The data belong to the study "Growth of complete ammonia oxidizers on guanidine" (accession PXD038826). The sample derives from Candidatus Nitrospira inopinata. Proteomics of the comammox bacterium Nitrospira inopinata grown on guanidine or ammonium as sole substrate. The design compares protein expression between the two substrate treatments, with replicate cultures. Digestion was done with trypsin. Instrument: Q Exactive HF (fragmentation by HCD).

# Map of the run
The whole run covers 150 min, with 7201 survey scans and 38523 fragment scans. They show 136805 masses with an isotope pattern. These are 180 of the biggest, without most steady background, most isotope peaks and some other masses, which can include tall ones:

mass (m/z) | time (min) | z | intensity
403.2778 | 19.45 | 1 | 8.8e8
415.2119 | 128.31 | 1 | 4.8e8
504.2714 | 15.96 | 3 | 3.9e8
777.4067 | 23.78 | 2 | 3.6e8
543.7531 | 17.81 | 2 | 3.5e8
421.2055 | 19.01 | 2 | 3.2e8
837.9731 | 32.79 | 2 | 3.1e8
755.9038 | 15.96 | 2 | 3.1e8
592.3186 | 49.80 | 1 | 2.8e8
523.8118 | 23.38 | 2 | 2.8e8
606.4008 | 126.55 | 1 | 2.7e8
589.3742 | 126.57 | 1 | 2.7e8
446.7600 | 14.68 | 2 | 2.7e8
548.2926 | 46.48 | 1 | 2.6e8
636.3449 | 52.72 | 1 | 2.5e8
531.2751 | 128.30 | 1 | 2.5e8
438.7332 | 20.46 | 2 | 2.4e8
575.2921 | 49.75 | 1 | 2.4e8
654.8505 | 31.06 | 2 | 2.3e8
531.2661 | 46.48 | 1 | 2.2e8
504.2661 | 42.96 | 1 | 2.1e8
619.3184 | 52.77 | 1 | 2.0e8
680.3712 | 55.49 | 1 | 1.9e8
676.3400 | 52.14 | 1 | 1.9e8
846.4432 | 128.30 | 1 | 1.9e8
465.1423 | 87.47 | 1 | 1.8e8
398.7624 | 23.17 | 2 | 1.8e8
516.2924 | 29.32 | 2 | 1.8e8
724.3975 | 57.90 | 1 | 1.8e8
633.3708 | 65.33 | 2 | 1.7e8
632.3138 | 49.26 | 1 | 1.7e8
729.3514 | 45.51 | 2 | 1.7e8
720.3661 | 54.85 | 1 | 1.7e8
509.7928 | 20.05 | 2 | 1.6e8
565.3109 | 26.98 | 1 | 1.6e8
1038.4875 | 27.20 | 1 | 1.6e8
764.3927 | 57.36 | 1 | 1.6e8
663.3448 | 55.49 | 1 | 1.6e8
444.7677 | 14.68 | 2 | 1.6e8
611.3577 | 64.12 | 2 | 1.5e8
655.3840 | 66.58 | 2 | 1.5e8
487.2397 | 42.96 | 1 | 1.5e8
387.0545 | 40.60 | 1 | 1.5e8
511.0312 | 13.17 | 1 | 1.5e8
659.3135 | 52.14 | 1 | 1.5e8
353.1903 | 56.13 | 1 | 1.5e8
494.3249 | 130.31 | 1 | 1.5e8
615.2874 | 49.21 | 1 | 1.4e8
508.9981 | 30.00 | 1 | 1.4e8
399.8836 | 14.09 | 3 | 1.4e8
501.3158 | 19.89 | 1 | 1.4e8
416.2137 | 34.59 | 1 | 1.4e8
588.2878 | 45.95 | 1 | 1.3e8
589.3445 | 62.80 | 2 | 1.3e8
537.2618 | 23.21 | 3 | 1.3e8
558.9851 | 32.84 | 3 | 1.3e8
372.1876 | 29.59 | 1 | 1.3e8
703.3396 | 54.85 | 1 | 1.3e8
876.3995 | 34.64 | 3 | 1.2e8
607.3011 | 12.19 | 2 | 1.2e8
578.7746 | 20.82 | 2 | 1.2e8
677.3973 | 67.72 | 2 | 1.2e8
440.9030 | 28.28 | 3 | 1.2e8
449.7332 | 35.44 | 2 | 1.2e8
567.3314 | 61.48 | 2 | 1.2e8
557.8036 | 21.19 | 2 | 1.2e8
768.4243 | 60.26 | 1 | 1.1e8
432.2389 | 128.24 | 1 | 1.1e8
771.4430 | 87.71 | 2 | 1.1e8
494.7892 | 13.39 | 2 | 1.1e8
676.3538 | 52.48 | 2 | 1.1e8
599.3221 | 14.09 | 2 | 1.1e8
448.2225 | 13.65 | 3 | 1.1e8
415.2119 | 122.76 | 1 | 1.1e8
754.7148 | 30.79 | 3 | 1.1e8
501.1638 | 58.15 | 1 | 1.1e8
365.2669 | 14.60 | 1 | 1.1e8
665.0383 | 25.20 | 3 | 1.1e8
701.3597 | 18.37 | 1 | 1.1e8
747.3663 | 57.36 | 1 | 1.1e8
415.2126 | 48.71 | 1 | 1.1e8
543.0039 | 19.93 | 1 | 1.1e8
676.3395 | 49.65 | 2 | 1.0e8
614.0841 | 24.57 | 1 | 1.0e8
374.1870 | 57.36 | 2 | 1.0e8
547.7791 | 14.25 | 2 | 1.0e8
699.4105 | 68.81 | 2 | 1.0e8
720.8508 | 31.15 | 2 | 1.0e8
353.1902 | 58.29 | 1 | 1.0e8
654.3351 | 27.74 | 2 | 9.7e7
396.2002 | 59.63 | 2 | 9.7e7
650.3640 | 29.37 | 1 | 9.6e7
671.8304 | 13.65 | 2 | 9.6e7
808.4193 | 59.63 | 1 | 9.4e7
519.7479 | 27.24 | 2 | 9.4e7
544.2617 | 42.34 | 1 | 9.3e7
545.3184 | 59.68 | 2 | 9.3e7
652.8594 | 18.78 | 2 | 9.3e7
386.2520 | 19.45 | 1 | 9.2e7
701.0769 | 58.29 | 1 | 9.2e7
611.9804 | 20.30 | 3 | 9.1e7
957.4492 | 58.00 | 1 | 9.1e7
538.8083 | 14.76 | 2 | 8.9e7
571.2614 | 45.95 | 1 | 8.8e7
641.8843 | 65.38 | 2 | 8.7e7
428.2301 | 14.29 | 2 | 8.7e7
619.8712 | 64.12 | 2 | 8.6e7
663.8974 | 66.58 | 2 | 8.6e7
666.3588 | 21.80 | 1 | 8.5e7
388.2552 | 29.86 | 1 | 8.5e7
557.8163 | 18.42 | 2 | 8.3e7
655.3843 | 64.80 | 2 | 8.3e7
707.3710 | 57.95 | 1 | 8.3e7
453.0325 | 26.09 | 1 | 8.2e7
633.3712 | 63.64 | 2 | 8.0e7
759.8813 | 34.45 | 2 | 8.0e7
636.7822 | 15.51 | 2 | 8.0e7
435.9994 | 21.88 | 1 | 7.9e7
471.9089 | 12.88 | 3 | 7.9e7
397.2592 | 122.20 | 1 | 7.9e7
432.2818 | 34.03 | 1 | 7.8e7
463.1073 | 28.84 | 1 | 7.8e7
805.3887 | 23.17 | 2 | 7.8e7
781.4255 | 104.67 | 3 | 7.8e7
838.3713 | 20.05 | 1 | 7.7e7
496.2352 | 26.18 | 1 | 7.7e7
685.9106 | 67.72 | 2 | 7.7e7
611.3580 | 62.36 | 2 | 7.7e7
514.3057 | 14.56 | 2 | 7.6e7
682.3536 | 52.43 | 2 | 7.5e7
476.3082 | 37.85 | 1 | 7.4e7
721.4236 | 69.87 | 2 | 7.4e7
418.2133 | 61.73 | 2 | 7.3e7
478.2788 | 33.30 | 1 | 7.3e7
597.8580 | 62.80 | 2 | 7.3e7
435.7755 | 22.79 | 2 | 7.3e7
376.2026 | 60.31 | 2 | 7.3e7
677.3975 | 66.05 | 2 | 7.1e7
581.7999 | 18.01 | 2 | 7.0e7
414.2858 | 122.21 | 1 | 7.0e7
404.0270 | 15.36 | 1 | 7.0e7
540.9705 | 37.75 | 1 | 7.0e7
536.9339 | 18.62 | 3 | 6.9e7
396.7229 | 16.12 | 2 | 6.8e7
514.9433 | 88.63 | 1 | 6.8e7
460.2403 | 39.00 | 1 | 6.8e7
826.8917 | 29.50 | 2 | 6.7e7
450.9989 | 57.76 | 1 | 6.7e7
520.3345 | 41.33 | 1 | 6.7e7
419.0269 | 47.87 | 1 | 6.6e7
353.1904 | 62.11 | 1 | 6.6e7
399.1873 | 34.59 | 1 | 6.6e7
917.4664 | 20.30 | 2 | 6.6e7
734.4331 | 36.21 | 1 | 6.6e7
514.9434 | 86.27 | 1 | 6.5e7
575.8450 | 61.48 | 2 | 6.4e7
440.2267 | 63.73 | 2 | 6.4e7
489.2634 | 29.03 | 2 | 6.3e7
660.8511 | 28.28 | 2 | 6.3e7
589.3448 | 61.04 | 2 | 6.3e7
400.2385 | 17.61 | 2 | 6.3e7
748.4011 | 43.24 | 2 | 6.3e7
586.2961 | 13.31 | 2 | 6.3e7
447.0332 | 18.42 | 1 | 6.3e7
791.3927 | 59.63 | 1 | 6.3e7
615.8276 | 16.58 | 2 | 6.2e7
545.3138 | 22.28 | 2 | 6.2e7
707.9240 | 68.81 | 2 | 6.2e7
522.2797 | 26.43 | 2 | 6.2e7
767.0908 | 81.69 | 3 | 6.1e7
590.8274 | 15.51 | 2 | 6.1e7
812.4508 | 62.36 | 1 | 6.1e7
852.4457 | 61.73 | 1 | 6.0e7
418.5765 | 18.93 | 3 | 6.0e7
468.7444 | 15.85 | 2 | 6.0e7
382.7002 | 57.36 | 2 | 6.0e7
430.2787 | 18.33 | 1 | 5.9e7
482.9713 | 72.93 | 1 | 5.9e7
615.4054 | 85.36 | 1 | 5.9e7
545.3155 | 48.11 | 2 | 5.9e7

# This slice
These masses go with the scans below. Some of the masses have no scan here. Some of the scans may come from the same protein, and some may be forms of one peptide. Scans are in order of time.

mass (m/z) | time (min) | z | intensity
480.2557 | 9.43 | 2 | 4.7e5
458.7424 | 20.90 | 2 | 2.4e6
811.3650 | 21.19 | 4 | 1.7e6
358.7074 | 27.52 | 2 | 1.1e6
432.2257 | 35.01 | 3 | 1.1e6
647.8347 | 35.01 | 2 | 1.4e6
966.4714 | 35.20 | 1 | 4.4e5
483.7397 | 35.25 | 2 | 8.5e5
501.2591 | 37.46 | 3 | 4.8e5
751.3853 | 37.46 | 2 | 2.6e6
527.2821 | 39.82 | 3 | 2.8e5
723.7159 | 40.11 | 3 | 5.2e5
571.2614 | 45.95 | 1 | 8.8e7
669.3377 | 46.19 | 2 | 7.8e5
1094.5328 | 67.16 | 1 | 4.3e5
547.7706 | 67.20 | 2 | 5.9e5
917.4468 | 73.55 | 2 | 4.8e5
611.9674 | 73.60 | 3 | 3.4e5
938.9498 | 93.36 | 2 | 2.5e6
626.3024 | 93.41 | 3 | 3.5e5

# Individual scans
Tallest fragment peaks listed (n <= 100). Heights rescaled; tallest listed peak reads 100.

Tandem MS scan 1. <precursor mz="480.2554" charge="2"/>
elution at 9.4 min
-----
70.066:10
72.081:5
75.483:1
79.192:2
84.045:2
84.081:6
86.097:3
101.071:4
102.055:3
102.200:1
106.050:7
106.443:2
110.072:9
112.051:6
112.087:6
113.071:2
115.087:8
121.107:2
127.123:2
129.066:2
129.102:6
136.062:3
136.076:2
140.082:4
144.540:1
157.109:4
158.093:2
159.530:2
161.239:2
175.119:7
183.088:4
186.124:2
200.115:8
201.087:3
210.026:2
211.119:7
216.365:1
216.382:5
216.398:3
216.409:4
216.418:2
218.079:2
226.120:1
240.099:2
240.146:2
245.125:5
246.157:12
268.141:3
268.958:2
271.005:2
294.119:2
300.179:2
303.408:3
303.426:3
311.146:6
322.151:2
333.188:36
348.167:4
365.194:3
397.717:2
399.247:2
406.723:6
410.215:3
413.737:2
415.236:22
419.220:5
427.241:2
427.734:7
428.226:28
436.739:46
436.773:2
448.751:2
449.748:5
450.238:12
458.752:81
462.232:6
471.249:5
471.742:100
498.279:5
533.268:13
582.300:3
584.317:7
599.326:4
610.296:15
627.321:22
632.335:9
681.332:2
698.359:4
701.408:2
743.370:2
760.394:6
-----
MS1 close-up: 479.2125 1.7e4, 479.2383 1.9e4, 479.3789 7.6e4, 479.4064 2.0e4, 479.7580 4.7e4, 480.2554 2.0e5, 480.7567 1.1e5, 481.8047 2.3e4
Matches:
- [+43.0058]-RQVAEARS [90%]
Ion assignments: y1 106.050, y3 333.188, y4 462.232, y5 533.268, y6 632.335, y7 760.394, b1 200.115, b3 427.241, b4 498.279, b5 627.321, b6 698.359, b7(2+) 427.734, y2-NH3 245.125, y7-NH3 743.370, b2-NH3 311.146, b3-NH3 410.215, b5-NH3 610.296, b6-NH3 681.332, b7-NH3(2+) 419.220, a2 300.179, a3 399.247, a5 599.326, parent-H2O(2+) 471.249, parent-NH3(2+) 471.742, internal-AE 201.087, internal-AEAR 428.226, V immonium 72.081, E-H2O immonium 84.045, Q immonium 101.071, E immonium 102.055, R-NH3 immonium 112.087

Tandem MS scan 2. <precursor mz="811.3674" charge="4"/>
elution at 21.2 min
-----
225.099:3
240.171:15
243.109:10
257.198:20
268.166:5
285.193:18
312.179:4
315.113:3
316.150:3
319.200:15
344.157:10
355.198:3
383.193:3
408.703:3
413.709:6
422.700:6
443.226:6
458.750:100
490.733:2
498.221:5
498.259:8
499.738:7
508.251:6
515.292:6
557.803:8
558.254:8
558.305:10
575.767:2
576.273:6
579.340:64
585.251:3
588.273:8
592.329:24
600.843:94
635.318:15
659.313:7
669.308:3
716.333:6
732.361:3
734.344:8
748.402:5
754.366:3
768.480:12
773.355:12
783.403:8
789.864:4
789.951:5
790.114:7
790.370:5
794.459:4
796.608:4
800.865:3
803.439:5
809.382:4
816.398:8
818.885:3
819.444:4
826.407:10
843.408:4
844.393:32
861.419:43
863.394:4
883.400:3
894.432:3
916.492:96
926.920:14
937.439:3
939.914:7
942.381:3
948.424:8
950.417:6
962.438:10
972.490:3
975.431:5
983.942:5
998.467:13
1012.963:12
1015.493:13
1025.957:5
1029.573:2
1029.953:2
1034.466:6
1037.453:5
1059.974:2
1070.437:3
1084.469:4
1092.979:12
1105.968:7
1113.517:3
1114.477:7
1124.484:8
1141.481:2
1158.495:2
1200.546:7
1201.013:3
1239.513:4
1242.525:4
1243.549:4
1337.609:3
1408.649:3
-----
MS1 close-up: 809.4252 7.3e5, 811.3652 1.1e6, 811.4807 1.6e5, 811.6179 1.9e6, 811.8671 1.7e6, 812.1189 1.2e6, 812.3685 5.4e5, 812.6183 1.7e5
Matches: unassigned

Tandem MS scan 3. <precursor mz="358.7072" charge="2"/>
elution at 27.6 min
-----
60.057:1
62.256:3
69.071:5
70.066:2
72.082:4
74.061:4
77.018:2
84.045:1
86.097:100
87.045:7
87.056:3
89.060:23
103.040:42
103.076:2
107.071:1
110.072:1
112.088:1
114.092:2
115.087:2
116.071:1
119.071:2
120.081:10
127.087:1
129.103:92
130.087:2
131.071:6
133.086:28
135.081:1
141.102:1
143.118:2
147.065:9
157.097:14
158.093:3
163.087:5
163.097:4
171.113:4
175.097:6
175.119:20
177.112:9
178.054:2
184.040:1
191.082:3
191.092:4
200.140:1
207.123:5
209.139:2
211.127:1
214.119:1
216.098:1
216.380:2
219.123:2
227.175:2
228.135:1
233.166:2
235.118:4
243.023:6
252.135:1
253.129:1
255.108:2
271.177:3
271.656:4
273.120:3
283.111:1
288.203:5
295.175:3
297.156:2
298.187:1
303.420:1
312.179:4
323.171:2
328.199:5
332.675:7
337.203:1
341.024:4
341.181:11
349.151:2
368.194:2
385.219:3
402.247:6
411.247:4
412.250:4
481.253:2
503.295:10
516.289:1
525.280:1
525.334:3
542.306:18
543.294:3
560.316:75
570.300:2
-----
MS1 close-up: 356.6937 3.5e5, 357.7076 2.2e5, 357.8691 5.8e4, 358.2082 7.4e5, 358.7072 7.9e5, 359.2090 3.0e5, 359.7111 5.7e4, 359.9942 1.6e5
Matches:
- [+43.0058]-LATGGVR [60%]
- another sequence or form [40%]
Ion assignments: y1 175.119, y6 560.316, b1 157.097, b2 228.135, y1-NH3 158.093, y6-H2O 542.306, y6-NH3 543.294, y6-H2O(2+) 271.656, b4-H2O 368.194, a1 129.103, a2 200.140, internal-GGV 214.119, internal-TGG 216.098, V immonium 72.082, T immonium 74.061, L/I immonium 86.097, R-NH3 immonium 112.088

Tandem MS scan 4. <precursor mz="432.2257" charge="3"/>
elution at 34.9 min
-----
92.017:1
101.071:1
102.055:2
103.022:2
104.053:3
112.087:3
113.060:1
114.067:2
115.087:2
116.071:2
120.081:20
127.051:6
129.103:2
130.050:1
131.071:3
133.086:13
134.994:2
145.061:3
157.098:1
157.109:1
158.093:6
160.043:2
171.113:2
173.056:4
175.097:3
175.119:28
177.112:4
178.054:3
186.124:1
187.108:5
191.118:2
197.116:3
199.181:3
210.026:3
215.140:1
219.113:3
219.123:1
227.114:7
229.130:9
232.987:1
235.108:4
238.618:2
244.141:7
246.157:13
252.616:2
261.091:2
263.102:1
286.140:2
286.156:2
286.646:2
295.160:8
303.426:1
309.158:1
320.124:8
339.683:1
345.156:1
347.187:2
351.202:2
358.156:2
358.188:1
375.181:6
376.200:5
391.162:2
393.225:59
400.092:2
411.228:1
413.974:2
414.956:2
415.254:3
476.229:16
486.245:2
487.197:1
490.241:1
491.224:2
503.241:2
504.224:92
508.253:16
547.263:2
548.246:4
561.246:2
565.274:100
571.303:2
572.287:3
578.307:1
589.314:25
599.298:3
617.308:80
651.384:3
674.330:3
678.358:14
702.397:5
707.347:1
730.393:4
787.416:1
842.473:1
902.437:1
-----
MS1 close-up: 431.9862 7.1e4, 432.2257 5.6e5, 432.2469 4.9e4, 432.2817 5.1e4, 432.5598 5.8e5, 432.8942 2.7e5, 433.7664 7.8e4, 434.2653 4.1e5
Matches:
- SRMELLGDFAR [99%]
Ion assignments: y1 175.119, y2 246.157, y3 393.225, y3(2+) 197.116, y4 508.253, y5 565.274, y6 678.358, y6(2+) 339.683, b2 244.141, b3 375.181, b4 504.224, b4(2+) 252.616, b5 617.308, b5(2+) 309.158, b6 730.393, b7 787.416, b8 902.437, y1-H2O 157.109, y1-NH3 158.093, y2-NH3 229.130, y3-NH3 376.200, y4-H2O 490.241, y4-NH3 491.224, y5-H2O 547.263, y5-NH3 548.246, b2-NH3 227.114, b3-NH3 358.156, b4-NH3 487.197, b5-H2O 599.298, a3 347.187, a4 476.229, a5 589.314, a6 702.397, internal-GD-CO 145.061, internal-LG 171.113, internal-GD 173.056, internal-FA-CO 191.118, internal-FA 219.113, internal-DF-CO 235.108, internal-ME 261.091, internal-DF 263.102, internal-LGD 286.140, internal-GDF 320.124, internal-GDFA 391.162, E immonium 102.055, M immonium 104.053, R-NH3 immonium 112.087, F immonium 120.081

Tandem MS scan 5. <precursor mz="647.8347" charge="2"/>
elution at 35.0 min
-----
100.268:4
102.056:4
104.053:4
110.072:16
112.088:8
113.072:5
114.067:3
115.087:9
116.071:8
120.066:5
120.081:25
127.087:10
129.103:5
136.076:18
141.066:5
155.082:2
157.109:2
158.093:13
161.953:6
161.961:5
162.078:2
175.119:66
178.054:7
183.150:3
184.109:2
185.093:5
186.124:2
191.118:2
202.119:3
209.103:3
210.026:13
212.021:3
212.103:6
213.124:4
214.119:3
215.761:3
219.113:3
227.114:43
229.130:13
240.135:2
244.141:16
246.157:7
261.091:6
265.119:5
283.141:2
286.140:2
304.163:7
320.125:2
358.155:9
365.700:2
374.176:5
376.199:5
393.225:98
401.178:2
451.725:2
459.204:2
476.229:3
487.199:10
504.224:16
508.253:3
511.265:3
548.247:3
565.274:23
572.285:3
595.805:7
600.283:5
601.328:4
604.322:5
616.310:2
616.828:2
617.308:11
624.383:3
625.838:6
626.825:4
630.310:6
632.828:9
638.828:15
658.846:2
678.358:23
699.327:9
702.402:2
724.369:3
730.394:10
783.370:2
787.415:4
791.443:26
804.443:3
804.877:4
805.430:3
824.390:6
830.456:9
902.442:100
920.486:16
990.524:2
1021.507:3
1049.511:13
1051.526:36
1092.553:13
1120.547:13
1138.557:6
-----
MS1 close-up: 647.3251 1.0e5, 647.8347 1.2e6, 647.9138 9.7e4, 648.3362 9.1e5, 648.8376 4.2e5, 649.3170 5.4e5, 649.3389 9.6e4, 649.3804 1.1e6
Same neutral mass as scan 4, at another charge and at about the same time. Shared peaks include that scan's b7, b8, y1, y2, y3, y4, y5 and y6.
Matches:
- SRMELLGDFAR [99%]
Ion assignments: y1 175.119, y2 246.157, y3 393.225, y4 508.253, y5 565.274, y5(2+) 283.141, y6 678.358, y7 791.443, y8 920.486, y9 1051.526, y10(2+) 604.322, b2 244.141, b4 504.224, b5 617.308, b6 730.394, b6(2+) 365.700, b7 787.415, b8 902.442, b8(2+) 451.725, b9 1049.511, b10 1120.547, y1-H2O 157.109, y1-NH3 158.093, y2-NH3 229.130, y3-NH3 376.199, y5-NH3 548.247, y10-NH3(2+) 595.805, b2-NH3 227.114, b3-NH3 358.155, b4-NH3 487.199, b5-NH3 600.283, a4 476.229, a6 702.402, a10 1092.553, parent-H2O(2+) 638.828, internal-FA-CO 191.118, internal-FA 219.113, internal-ME 261.091, internal-LGD 286.140, internal-GDF 320.125, internal-MEL 374.176, E immonium 102.056, M immonium 104.053, R-NH3 immonium 112.088, F immonium 120.081

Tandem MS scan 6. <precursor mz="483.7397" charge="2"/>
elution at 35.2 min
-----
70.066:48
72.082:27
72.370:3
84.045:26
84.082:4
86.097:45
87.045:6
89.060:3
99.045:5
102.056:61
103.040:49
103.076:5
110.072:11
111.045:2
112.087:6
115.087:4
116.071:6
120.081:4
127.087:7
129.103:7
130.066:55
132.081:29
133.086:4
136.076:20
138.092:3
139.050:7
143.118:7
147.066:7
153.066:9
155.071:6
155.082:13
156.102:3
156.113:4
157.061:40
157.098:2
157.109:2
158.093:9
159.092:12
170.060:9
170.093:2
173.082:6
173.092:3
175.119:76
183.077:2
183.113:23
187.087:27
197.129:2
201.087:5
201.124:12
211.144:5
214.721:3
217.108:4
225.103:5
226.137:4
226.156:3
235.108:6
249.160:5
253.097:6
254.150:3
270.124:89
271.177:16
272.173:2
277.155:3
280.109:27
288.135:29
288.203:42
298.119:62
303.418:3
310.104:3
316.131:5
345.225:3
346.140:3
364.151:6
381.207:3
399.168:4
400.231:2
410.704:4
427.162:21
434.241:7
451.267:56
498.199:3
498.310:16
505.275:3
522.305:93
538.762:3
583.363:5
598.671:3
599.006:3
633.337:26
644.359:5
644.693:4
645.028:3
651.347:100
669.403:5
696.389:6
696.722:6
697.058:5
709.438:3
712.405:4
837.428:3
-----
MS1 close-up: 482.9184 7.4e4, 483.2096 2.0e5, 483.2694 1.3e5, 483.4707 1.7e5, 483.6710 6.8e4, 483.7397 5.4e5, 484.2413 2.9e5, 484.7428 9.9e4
Matches:
- EWEAYLR [99%]
Ion assignments: y1 175.119, y2 288.203, y3 451.267, y4 522.305, y5 651.347, y6 837.428, b2 316.131, y1-H2O 157.109, y1-NH3 158.093, y2-NH3 271.177, y3-NH3 434.241, y4-NH3 505.275, y5-H2O 633.337, y6-NH3(2+) 410.704, b2-H2O 298.119, b3-H2O 427.162, b4-H2O 498.199, a1 102.056, a2 288.135, internal-EA-CO 173.092, internal-EA-H2O 183.077, internal-EA 201.087, internal-AY 235.108, internal-YL-CO 249.160, internal-YL 277.155, internal-EAY-H2O 346.140, internal-EAY 364.151, E-H2O immonium 84.045, L/I immonium 86.097, R-NH3 immonium 112.087, Y immonium 136.076, W immonium 159.092

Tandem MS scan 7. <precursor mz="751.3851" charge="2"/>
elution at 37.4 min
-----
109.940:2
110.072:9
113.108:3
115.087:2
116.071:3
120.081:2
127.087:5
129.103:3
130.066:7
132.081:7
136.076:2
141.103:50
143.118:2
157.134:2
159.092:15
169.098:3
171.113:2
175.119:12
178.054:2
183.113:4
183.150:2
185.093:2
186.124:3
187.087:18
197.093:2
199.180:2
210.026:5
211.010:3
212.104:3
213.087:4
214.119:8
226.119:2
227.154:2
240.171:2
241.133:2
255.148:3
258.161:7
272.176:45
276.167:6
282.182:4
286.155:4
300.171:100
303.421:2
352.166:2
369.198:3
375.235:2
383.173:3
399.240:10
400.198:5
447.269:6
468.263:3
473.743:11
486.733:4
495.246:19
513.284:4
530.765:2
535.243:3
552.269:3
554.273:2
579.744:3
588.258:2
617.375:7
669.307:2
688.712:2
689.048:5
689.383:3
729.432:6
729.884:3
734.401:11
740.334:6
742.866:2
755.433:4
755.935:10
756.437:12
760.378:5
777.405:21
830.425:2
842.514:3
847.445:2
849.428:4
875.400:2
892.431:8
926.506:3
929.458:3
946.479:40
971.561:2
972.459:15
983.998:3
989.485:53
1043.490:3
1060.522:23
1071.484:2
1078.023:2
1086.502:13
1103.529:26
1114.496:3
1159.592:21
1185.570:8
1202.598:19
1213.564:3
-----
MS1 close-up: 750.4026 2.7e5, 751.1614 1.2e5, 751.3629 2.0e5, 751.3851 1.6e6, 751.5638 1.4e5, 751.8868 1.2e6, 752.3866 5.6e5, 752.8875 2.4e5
Matches:
- LWVNPDC[+57.0215]GLK[+43.0058]TR [90%]
Ion assignments: y1 175.119, y2 276.167, y3 447.269, y5 617.375, y6 777.405, y7 892.431, y8 989.485, y8(2+) 495.246, y9 1103.529, y9(2+) 552.269, y10 1202.598, b2 300.171, b3 399.240, b4 513.284, y6-NH3 760.378, y7-NH3 875.400, y8-NH3 972.459, y8-NH3(2+) 486.733, y9-NH3 1086.502, y10-NH3 1185.570, a2 272.176, parent-NH3(2+) 742.866, internal-GL-CO 143.118, internal-GL 171.113, internal-PD-CO 185.093, internal-VN-CO 186.124, internal-NP 212.104, internal-PD 213.087, internal-VN 214.119, internal-WV-CO 258.161, internal-WV 286.155, internal-WVN 400.198, W immonium 159.092

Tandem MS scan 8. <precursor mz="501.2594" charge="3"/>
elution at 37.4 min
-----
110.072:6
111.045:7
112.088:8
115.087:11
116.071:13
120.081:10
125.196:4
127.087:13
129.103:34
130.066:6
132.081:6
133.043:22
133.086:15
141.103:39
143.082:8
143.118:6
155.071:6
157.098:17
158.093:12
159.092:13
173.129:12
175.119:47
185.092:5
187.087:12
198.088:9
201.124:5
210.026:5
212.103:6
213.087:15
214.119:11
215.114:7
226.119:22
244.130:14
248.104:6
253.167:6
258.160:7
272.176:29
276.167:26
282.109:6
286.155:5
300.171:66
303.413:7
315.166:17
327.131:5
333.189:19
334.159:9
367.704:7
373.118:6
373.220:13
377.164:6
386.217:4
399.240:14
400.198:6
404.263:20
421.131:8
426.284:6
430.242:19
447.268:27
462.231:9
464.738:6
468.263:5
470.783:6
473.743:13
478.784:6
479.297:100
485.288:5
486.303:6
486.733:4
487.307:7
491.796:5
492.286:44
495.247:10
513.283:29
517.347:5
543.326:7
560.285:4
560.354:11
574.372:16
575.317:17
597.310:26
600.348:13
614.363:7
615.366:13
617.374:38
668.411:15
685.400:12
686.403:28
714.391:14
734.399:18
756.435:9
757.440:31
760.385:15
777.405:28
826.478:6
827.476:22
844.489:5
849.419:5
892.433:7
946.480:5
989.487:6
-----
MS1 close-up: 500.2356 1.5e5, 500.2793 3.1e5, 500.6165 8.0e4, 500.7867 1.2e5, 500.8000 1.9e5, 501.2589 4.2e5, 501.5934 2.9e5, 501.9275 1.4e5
The same neutral mass as scan 7, at another charge and at about the same time. The peaks in common include that scan's y1, y2, y3, y5, y6, y7, y8 and y8(2+).
Matches:
- LWVNPDC[+57.0215]GLK[+43.0058]TR [90%]
Ion assignments: y1 175.119, y2 276.167, y3 447.268, y4 560.354, y5 617.374, y6 777.405, y7 892.433, y8 989.487, y8(2+) 495.247, b2 300.171, b3 399.240, b4 513.283, y1-NH3 158.093, y2-H2O 258.160, y3-NH3 430.242, y4-NH3 543.326, y5-NH3 600.348, y6-NH3 760.385, y8-NH3(2+) 486.733, a2 272.176, a4 485.288, internal-NPD 327.131, internal-PDC[+57.0215] 373.118, internal-WVN 400.198, R-NH3 immonium 112.088, C(cam) immonium 133.043, W immonium 159.092

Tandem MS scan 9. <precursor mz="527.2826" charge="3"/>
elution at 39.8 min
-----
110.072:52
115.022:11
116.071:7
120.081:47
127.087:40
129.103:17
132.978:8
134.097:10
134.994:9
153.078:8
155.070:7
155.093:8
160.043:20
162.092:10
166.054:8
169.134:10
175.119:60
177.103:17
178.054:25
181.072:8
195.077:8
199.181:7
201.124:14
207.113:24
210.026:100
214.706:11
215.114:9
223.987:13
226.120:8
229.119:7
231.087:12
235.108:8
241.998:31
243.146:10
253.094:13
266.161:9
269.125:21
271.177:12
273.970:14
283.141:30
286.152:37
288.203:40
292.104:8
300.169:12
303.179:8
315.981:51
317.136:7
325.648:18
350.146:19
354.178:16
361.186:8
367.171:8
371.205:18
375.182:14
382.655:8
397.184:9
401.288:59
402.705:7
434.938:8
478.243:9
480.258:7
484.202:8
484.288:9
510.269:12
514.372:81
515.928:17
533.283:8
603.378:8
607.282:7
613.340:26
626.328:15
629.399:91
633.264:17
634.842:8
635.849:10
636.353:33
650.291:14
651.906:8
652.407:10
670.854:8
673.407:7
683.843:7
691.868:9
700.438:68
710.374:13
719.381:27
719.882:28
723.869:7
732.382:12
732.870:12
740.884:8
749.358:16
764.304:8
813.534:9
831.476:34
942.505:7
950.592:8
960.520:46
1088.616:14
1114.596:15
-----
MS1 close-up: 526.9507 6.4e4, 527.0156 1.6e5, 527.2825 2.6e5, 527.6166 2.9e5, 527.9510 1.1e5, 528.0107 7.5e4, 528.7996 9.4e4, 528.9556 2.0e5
Matches: no reliable match

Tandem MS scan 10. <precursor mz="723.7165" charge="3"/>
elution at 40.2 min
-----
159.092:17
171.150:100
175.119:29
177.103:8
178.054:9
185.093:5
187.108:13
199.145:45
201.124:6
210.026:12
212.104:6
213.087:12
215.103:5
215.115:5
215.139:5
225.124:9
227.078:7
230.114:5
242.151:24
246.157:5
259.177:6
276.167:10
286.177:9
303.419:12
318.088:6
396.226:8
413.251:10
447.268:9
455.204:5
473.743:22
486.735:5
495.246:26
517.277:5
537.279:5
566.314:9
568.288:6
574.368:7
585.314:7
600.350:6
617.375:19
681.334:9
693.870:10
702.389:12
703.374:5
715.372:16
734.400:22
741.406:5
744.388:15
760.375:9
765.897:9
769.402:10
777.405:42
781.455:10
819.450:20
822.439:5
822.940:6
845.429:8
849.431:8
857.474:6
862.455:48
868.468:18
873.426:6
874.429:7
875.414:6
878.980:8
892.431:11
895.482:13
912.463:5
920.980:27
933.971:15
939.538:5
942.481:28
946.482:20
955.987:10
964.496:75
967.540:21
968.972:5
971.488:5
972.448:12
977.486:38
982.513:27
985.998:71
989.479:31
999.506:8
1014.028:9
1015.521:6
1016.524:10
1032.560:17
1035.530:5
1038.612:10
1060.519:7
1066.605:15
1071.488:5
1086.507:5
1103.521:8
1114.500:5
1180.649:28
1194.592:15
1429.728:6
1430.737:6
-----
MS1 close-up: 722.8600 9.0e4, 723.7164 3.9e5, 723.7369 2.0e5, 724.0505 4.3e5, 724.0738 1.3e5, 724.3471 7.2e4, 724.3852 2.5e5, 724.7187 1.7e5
Relative to scan 8, the neutral mass is about 667.37 Da heavier. The peaks in common include scan 8's y1, y2, y3, y5, y6, y7, y8 and y8(2+). Moved by the same mass: that scan's b2 to 967.540 (b8 here), b3 to 1066.605 (b9 here), b4 to 1180.649 (b10 here).
Matches:
- VVSPERLWVNPDC[+57.0215]GLK[+43.0058]TR [90%]
Ion assignments: y1 175.119, y2 276.167, y3 447.268, y5 617.375, y6 777.405, y7 892.431, y8 989.479, y8(2+) 495.246, y9 1103.521, y15(2+) 942.481, y16(2+) 985.998, y17(2+) 1035.530, b2 199.145, b3 286.177, b7 781.455, b8 967.540, b9 1066.605, b10 1180.649, y5-NH3 600.350, y6-NH3 760.375, y7-H2O 874.429, y8-NH3(2+) 486.735, y9-NH3 1086.507, y15-NH3(2+) 933.971, y16-NH3(2+) 977.486, a2 171.150, a8 939.538, a9 1038.612, internal-SP 185.093, internal-VS 187.108, internal-NP 212.104, internal-PD 213.087, internal-ERLW 585.314, W immonium 159.092

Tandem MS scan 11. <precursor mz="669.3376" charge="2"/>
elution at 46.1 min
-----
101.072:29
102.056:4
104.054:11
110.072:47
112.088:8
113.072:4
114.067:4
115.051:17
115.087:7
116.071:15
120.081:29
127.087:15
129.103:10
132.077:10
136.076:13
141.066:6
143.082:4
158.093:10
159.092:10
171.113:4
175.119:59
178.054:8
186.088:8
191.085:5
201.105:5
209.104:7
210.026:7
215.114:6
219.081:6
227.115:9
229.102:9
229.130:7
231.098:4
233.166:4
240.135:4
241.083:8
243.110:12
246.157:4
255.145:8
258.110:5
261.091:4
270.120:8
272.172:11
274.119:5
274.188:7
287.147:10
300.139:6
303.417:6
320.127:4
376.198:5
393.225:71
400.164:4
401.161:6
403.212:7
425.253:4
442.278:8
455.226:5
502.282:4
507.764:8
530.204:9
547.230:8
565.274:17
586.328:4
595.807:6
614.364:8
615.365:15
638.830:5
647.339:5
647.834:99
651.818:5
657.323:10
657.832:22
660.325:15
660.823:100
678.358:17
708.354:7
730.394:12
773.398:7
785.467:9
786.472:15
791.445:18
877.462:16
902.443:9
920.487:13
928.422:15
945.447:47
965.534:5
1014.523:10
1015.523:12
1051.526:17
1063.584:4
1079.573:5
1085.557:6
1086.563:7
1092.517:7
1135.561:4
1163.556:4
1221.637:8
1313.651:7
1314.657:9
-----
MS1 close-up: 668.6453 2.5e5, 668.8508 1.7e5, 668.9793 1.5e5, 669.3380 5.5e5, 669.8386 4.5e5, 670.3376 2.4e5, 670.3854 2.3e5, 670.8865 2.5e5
Against scan 4, this peptide measures about 43.01 Da heavier. The peaks in common include scan 4's y1, y2, y3, y5 and y6. Moved by the same mass: that scan's b2 to 287.147, b4 to 547.230, b6 to 773.398, b8 to 945.447.
Matches:
- [+43.0058]-SRMELLGDFAR [80%]
- another sequence or form [20%]
Ion assignments: y1 175.119, y2 246.157, y3 393.225, y5 565.274, y6 678.358, y7 791.445, y8 920.487, y9 1051.526, b2 287.147, b4 547.230, b6 773.398, b8 945.447, b9 1092.517, b10 1163.556, y1-NH3 158.093, y2-NH3 229.130, y3-NH3 376.198, y10-NH3(2+) 595.807, b2-NH3 270.120, b3-NH3 401.161, b4-NH3 530.204, b8-NH3 928.422, a10 1135.561, parent-NH3(2+) 660.823, internal-LG 171.113, internal-ME 261.091, internal-GDF 320.127, E immonium 102.056, M immonium 104.054, R-NH3 immonium 112.088, F immonium 120.081

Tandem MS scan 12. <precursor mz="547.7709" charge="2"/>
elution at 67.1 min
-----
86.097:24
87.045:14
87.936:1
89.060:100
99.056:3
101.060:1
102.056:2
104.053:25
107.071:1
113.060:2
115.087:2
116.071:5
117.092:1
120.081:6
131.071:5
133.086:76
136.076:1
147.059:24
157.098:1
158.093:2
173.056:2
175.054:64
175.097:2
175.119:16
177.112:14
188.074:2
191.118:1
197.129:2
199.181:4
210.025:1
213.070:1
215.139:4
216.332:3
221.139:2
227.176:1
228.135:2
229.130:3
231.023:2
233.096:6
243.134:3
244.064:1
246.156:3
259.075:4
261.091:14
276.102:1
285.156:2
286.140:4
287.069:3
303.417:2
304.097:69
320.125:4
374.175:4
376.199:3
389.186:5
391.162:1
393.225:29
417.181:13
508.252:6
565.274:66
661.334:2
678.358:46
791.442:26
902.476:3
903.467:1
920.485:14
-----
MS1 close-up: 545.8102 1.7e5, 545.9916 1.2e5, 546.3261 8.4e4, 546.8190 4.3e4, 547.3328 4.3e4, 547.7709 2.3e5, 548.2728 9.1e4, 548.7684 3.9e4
Compared with scan 5, the neutral mass is about 200.13 Da lighter. Shared peaks include that scan's y1, y2, y3, y4, y5, y6, y7 and y8. Moved by the same mass: that scan's b4 to 304.097 (b2 here), b5 to 417.181 (b3 here).
Matches:
- [+43.0058]-MELLGDFAR [90%]
Ion assignments: y1 175.119, y2 246.156, y3 393.225, y4 508.252, y5 565.274, y6 678.358, y7 791.442, y8 920.485, b1 175.054, b2 304.097, b3 417.181, y1-NH3 158.093, y2-NH3 229.130, y3-NH3 376.199, y6-NH3 661.334, y8-H2O 902.476, y8-NH3 903.467, a1 147.059, a2 276.102, a3 389.186, internal-GD 173.056, internal-LL-CO 199.181, internal-EL-CO 215.139, internal-LL 227.176, internal-EL 243.134, internal-LGD 286.140, internal-GDF 320.125, internal-GDFA 391.162, L/I immonium 86.097, E immonium 102.056, M immonium 104.053, F immonium 120.081

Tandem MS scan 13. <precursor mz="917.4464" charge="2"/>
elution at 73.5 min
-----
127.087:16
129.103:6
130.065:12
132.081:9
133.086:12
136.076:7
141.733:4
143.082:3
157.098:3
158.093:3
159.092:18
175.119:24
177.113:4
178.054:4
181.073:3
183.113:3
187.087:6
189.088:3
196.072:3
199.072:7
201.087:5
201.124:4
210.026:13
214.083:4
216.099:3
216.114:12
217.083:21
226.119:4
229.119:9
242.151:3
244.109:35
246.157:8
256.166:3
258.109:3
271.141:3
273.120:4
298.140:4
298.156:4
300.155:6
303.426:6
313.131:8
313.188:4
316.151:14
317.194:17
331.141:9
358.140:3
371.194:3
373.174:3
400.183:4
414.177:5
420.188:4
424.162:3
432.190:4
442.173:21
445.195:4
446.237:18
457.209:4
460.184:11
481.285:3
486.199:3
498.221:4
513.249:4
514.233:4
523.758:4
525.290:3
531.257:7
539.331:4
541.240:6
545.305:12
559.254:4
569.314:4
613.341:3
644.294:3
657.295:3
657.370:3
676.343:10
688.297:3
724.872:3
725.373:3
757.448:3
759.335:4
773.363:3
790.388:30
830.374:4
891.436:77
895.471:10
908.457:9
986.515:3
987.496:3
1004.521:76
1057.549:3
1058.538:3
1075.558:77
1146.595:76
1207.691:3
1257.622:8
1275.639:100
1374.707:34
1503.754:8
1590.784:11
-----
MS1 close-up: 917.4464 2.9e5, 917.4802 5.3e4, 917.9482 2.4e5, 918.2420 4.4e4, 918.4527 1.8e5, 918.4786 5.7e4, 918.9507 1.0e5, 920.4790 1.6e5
Matches:
- GWSEVEAALTNMVEAAR [99%]
Ion assignments: y1 175.119, y2 246.157, y3 317.194, y4 446.237, y5 545.305, y6 676.343, y7 790.388, y8 891.436, y9 1004.521, y10 1075.558, y11 1146.595, y12 1275.639, y13 1374.707, y14 1503.754, y15 1590.784, b2 244.109, b3 331.141, b4 460.184, b5 559.254, b6 688.297, b7 759.335, b8 830.374, y1-NH3 158.093, y7-NH3 773.363, y9-H2O 986.515, y9-NH3 987.496, y10-H2O 1057.549, y10-NH3 1058.538, y12-H2O 1257.622, b3-H2O 313.131, b4-H2O 442.173, b5-H2O 541.240, a2 216.114, a4 432.190, a5 531.257, internal-AA 143.082, internal-SE-CO 189.088, internal-SE-H2O 199.072, internal-EA 201.087, internal-EV-CO 201.124, internal-TN 216.099, internal-SE 217.083, internal-EV 229.119, internal-AAL 256.166, internal-SEV-H2O 298.140, internal-VEA 300.155, internal-SEV 316.151, internal-VEAA 371.194, internal-SEVE 445.195, W immonium 159.092

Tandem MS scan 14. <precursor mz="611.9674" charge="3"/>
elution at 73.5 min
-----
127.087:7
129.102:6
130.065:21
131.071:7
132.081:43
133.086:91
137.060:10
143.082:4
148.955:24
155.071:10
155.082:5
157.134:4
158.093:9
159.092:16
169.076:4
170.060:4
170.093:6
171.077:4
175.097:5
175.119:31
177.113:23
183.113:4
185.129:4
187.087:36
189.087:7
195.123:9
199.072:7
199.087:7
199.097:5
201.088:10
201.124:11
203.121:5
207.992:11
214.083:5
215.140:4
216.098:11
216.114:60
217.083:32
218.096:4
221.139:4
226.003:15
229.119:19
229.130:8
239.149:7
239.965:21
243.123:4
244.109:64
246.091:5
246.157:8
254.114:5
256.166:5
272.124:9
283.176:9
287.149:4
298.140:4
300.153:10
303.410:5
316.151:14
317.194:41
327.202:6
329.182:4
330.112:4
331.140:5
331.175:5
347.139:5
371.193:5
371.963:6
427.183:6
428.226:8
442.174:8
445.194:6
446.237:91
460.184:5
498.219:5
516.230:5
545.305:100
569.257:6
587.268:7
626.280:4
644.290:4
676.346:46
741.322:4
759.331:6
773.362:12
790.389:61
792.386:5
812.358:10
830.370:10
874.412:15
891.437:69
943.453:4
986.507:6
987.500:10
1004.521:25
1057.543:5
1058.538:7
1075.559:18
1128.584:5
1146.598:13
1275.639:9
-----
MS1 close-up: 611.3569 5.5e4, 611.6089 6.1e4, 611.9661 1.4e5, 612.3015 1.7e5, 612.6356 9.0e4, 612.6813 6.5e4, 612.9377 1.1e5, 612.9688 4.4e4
Same neutral mass as scan 13, at another charge and at about the same time. Shared peaks include scan 13's y5, y6, y7, y8, y9, y10, y11 and y12.
Matches:
- GWSEVEAALTNMVEAAR [99%]
Ion assignments: y1 175.119, y2 246.157, y3 317.194, y4 446.237, y5 545.305, y6 676.346, y7 790.389, y8 891.437, y9 1004.521, y10 1075.559, y11 1146.598, y12 1275.639, b2 244.109, b3 331.140, b4 460.184, b7 759.331, b8 830.370, b9 943.453, y1-NH3 158.093, y2-NH3 229.130, y4-H2O 428.226, y7-NH3 773.362, y8-NH3 874.412, y9-H2O 986.507, y9-NH3 987.500, y10-H2O 1057.543, y10-NH3 1058.538, y11-H2O 1128.584, b4-H2O 442.174, b7-H2O 741.322, b8-H2O 812.358, a2 216.114, internal-AA 143.082, internal-AL-CO 157.134, internal-AL 185.129, internal-SE-CO 189.087, internal-SE-H2O 199.072, internal-EA 201.088, internal-EV-CO 201.124, internal-LT 215.140, internal-TN 216.098, internal-SE 217.083, internal-NM-CO 218.096, internal-EV 229.119, internal-NM 246.091, internal-EAA-H2O 254.114, internal-AAL 256.166, internal-EAA 272.124, internal-SEV-H2O 298.140, internal-SEV 316.151, internal-LTN 329.182, internal-TNM 347.139, internal-VEAA 371.193, internal-SEVE 445.194, W immonium 159.092

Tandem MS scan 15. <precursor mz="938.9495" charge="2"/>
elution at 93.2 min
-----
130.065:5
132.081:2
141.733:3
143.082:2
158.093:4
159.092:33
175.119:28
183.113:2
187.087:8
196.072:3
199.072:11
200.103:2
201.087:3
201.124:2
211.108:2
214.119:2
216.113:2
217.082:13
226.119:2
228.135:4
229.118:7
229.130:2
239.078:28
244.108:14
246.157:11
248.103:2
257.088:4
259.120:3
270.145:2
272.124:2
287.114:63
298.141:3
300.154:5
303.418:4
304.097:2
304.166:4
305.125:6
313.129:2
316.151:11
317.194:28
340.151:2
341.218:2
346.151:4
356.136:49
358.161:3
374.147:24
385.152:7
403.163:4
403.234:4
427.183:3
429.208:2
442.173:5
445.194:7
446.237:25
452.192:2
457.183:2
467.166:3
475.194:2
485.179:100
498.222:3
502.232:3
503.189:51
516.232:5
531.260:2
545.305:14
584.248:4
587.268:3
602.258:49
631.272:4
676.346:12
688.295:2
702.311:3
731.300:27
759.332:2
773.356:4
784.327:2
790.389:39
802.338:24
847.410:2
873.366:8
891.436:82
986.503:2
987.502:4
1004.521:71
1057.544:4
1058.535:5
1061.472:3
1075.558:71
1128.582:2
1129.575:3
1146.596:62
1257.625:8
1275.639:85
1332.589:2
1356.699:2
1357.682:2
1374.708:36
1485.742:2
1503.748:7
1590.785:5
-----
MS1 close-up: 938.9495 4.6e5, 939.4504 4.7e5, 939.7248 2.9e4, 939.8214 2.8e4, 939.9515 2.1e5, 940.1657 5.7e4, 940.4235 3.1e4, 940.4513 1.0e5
Compared with scan 14, this peptide measures about 43.00 Da heavier. Recurring here: scan 14's y5, y6, y7, y8, y9, y10, y11 and y12. Shifted by that mass: scan 14's b2 to 287.114, b3 to 374.147, b4 to 503.189, b7 to 802.338.
Matches:
- [+43.0058]-GWSEVEAALTNMVEAAR [90%]
Ion assignments: y1 175.119, y2 246.157, y3 317.194, y4 446.237, y5 545.305, y6 676.346, y7 790.389, y8 891.436, y9 1004.521, y10 1075.558, y11 1146.596, y12 1275.639, y13 1374.708, y14 1503.748, y15 1590.785, b2 287.114, b3 374.147, b4 503.189, b5 602.258, b6 731.300, b7 802.338, b12 1332.589, y1-NH3 158.093, y2-NH3 229.130, y4-NH3 429.208, y7-NH3 773.356, y9-H2O 986.503, y9-NH3 987.502, y10-H2O 1057.544, y10-NH3 1058.535, y11-H2O 1128.582, y11-NH3 1129.575, y12-H2O 1257.625, y13-H2O 1356.699, y13-NH3 1357.682, y14-H2O 1485.742, b3-H2O 356.136, b4-H2O 485.179, b5-H2O 584.248, b7-H2O 784.327, a2 259.120, a3 346.151, a4 475.194, internal-AA 143.082, internal-SE-H2O 199.072, internal-EA 201.087, internal-EV-CO 201.124, internal-EV-H2O 211.108, internal-SE 217.082, internal-EV 229.118, internal-EAA 272.124, internal-SEV-H2O 298.141, internal-VEA 300.154, internal-SEV 316.151, internal-EVE-H2O 340.151, internal-EVE 358.161, internal-WSE-H2O 385.152, internal-WSE 403.163, internal-SEVE 445.194, internal-WSEV 502.232, W immonium 159.092

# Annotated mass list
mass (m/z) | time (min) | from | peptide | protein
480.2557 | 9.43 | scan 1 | [+43.0058]-RQVAEARS | metE
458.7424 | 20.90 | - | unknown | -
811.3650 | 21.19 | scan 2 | unknown | -
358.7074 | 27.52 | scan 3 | [+43.0058]-LATGGVR (uncertain) | metE, if the peptide is right
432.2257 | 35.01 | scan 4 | SRMELLGDFAR | metE
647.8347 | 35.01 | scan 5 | SRMELLGDFAR | metE
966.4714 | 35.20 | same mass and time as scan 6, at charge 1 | EWEAYLR | metE
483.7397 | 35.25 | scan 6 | EWEAYLR | metE
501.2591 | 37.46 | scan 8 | LWVNPDC[+57.0215]GLK[+43.0058]TR | metE
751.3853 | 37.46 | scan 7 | LWVNPDC[+57.0215]GLK[+43.0058]TR | metE
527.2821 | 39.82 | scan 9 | unknown | -
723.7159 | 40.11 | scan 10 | VVSPERLWVNPDC[+57.0215]GLK[+43.0058]TR | metE
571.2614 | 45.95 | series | likely an ethoxylated polymer, one of a series with steps of C2H4O | -
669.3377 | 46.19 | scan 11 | [+43.0058]-SRMELLGDFAR (uncertain) | metE, if the peptide is right
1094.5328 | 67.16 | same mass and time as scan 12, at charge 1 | [+43.0058]-MELLGDFAR | metE
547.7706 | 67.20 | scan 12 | [+43.0058]-MELLGDFAR | metE
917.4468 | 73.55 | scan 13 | GWSEVEAALTNMVEAAR | metE
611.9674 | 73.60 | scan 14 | GWSEVEAALTNMVEAAR | metE
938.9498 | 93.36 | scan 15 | [+43.0058]-GWSEVEAALTNMVEAAR | metE
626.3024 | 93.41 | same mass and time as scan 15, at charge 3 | [+43.0058]-GWSEVEAALTNMVEAAR | metE

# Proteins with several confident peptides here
- Scans 1, 4, 5, 6, 7, 8, 10, 12, 13, 14 and 15: 7 peptides of 5-methyltetrahydropteroyltriglutamate--homocysteine methyltransferase (metE, A0A0S4KPR4, Candidatus Nitrospira). These scans cover residues 623-629, 679-689, 724-758 and 762-769 of its 769 residues. Scans 3 and 11 may belong here too.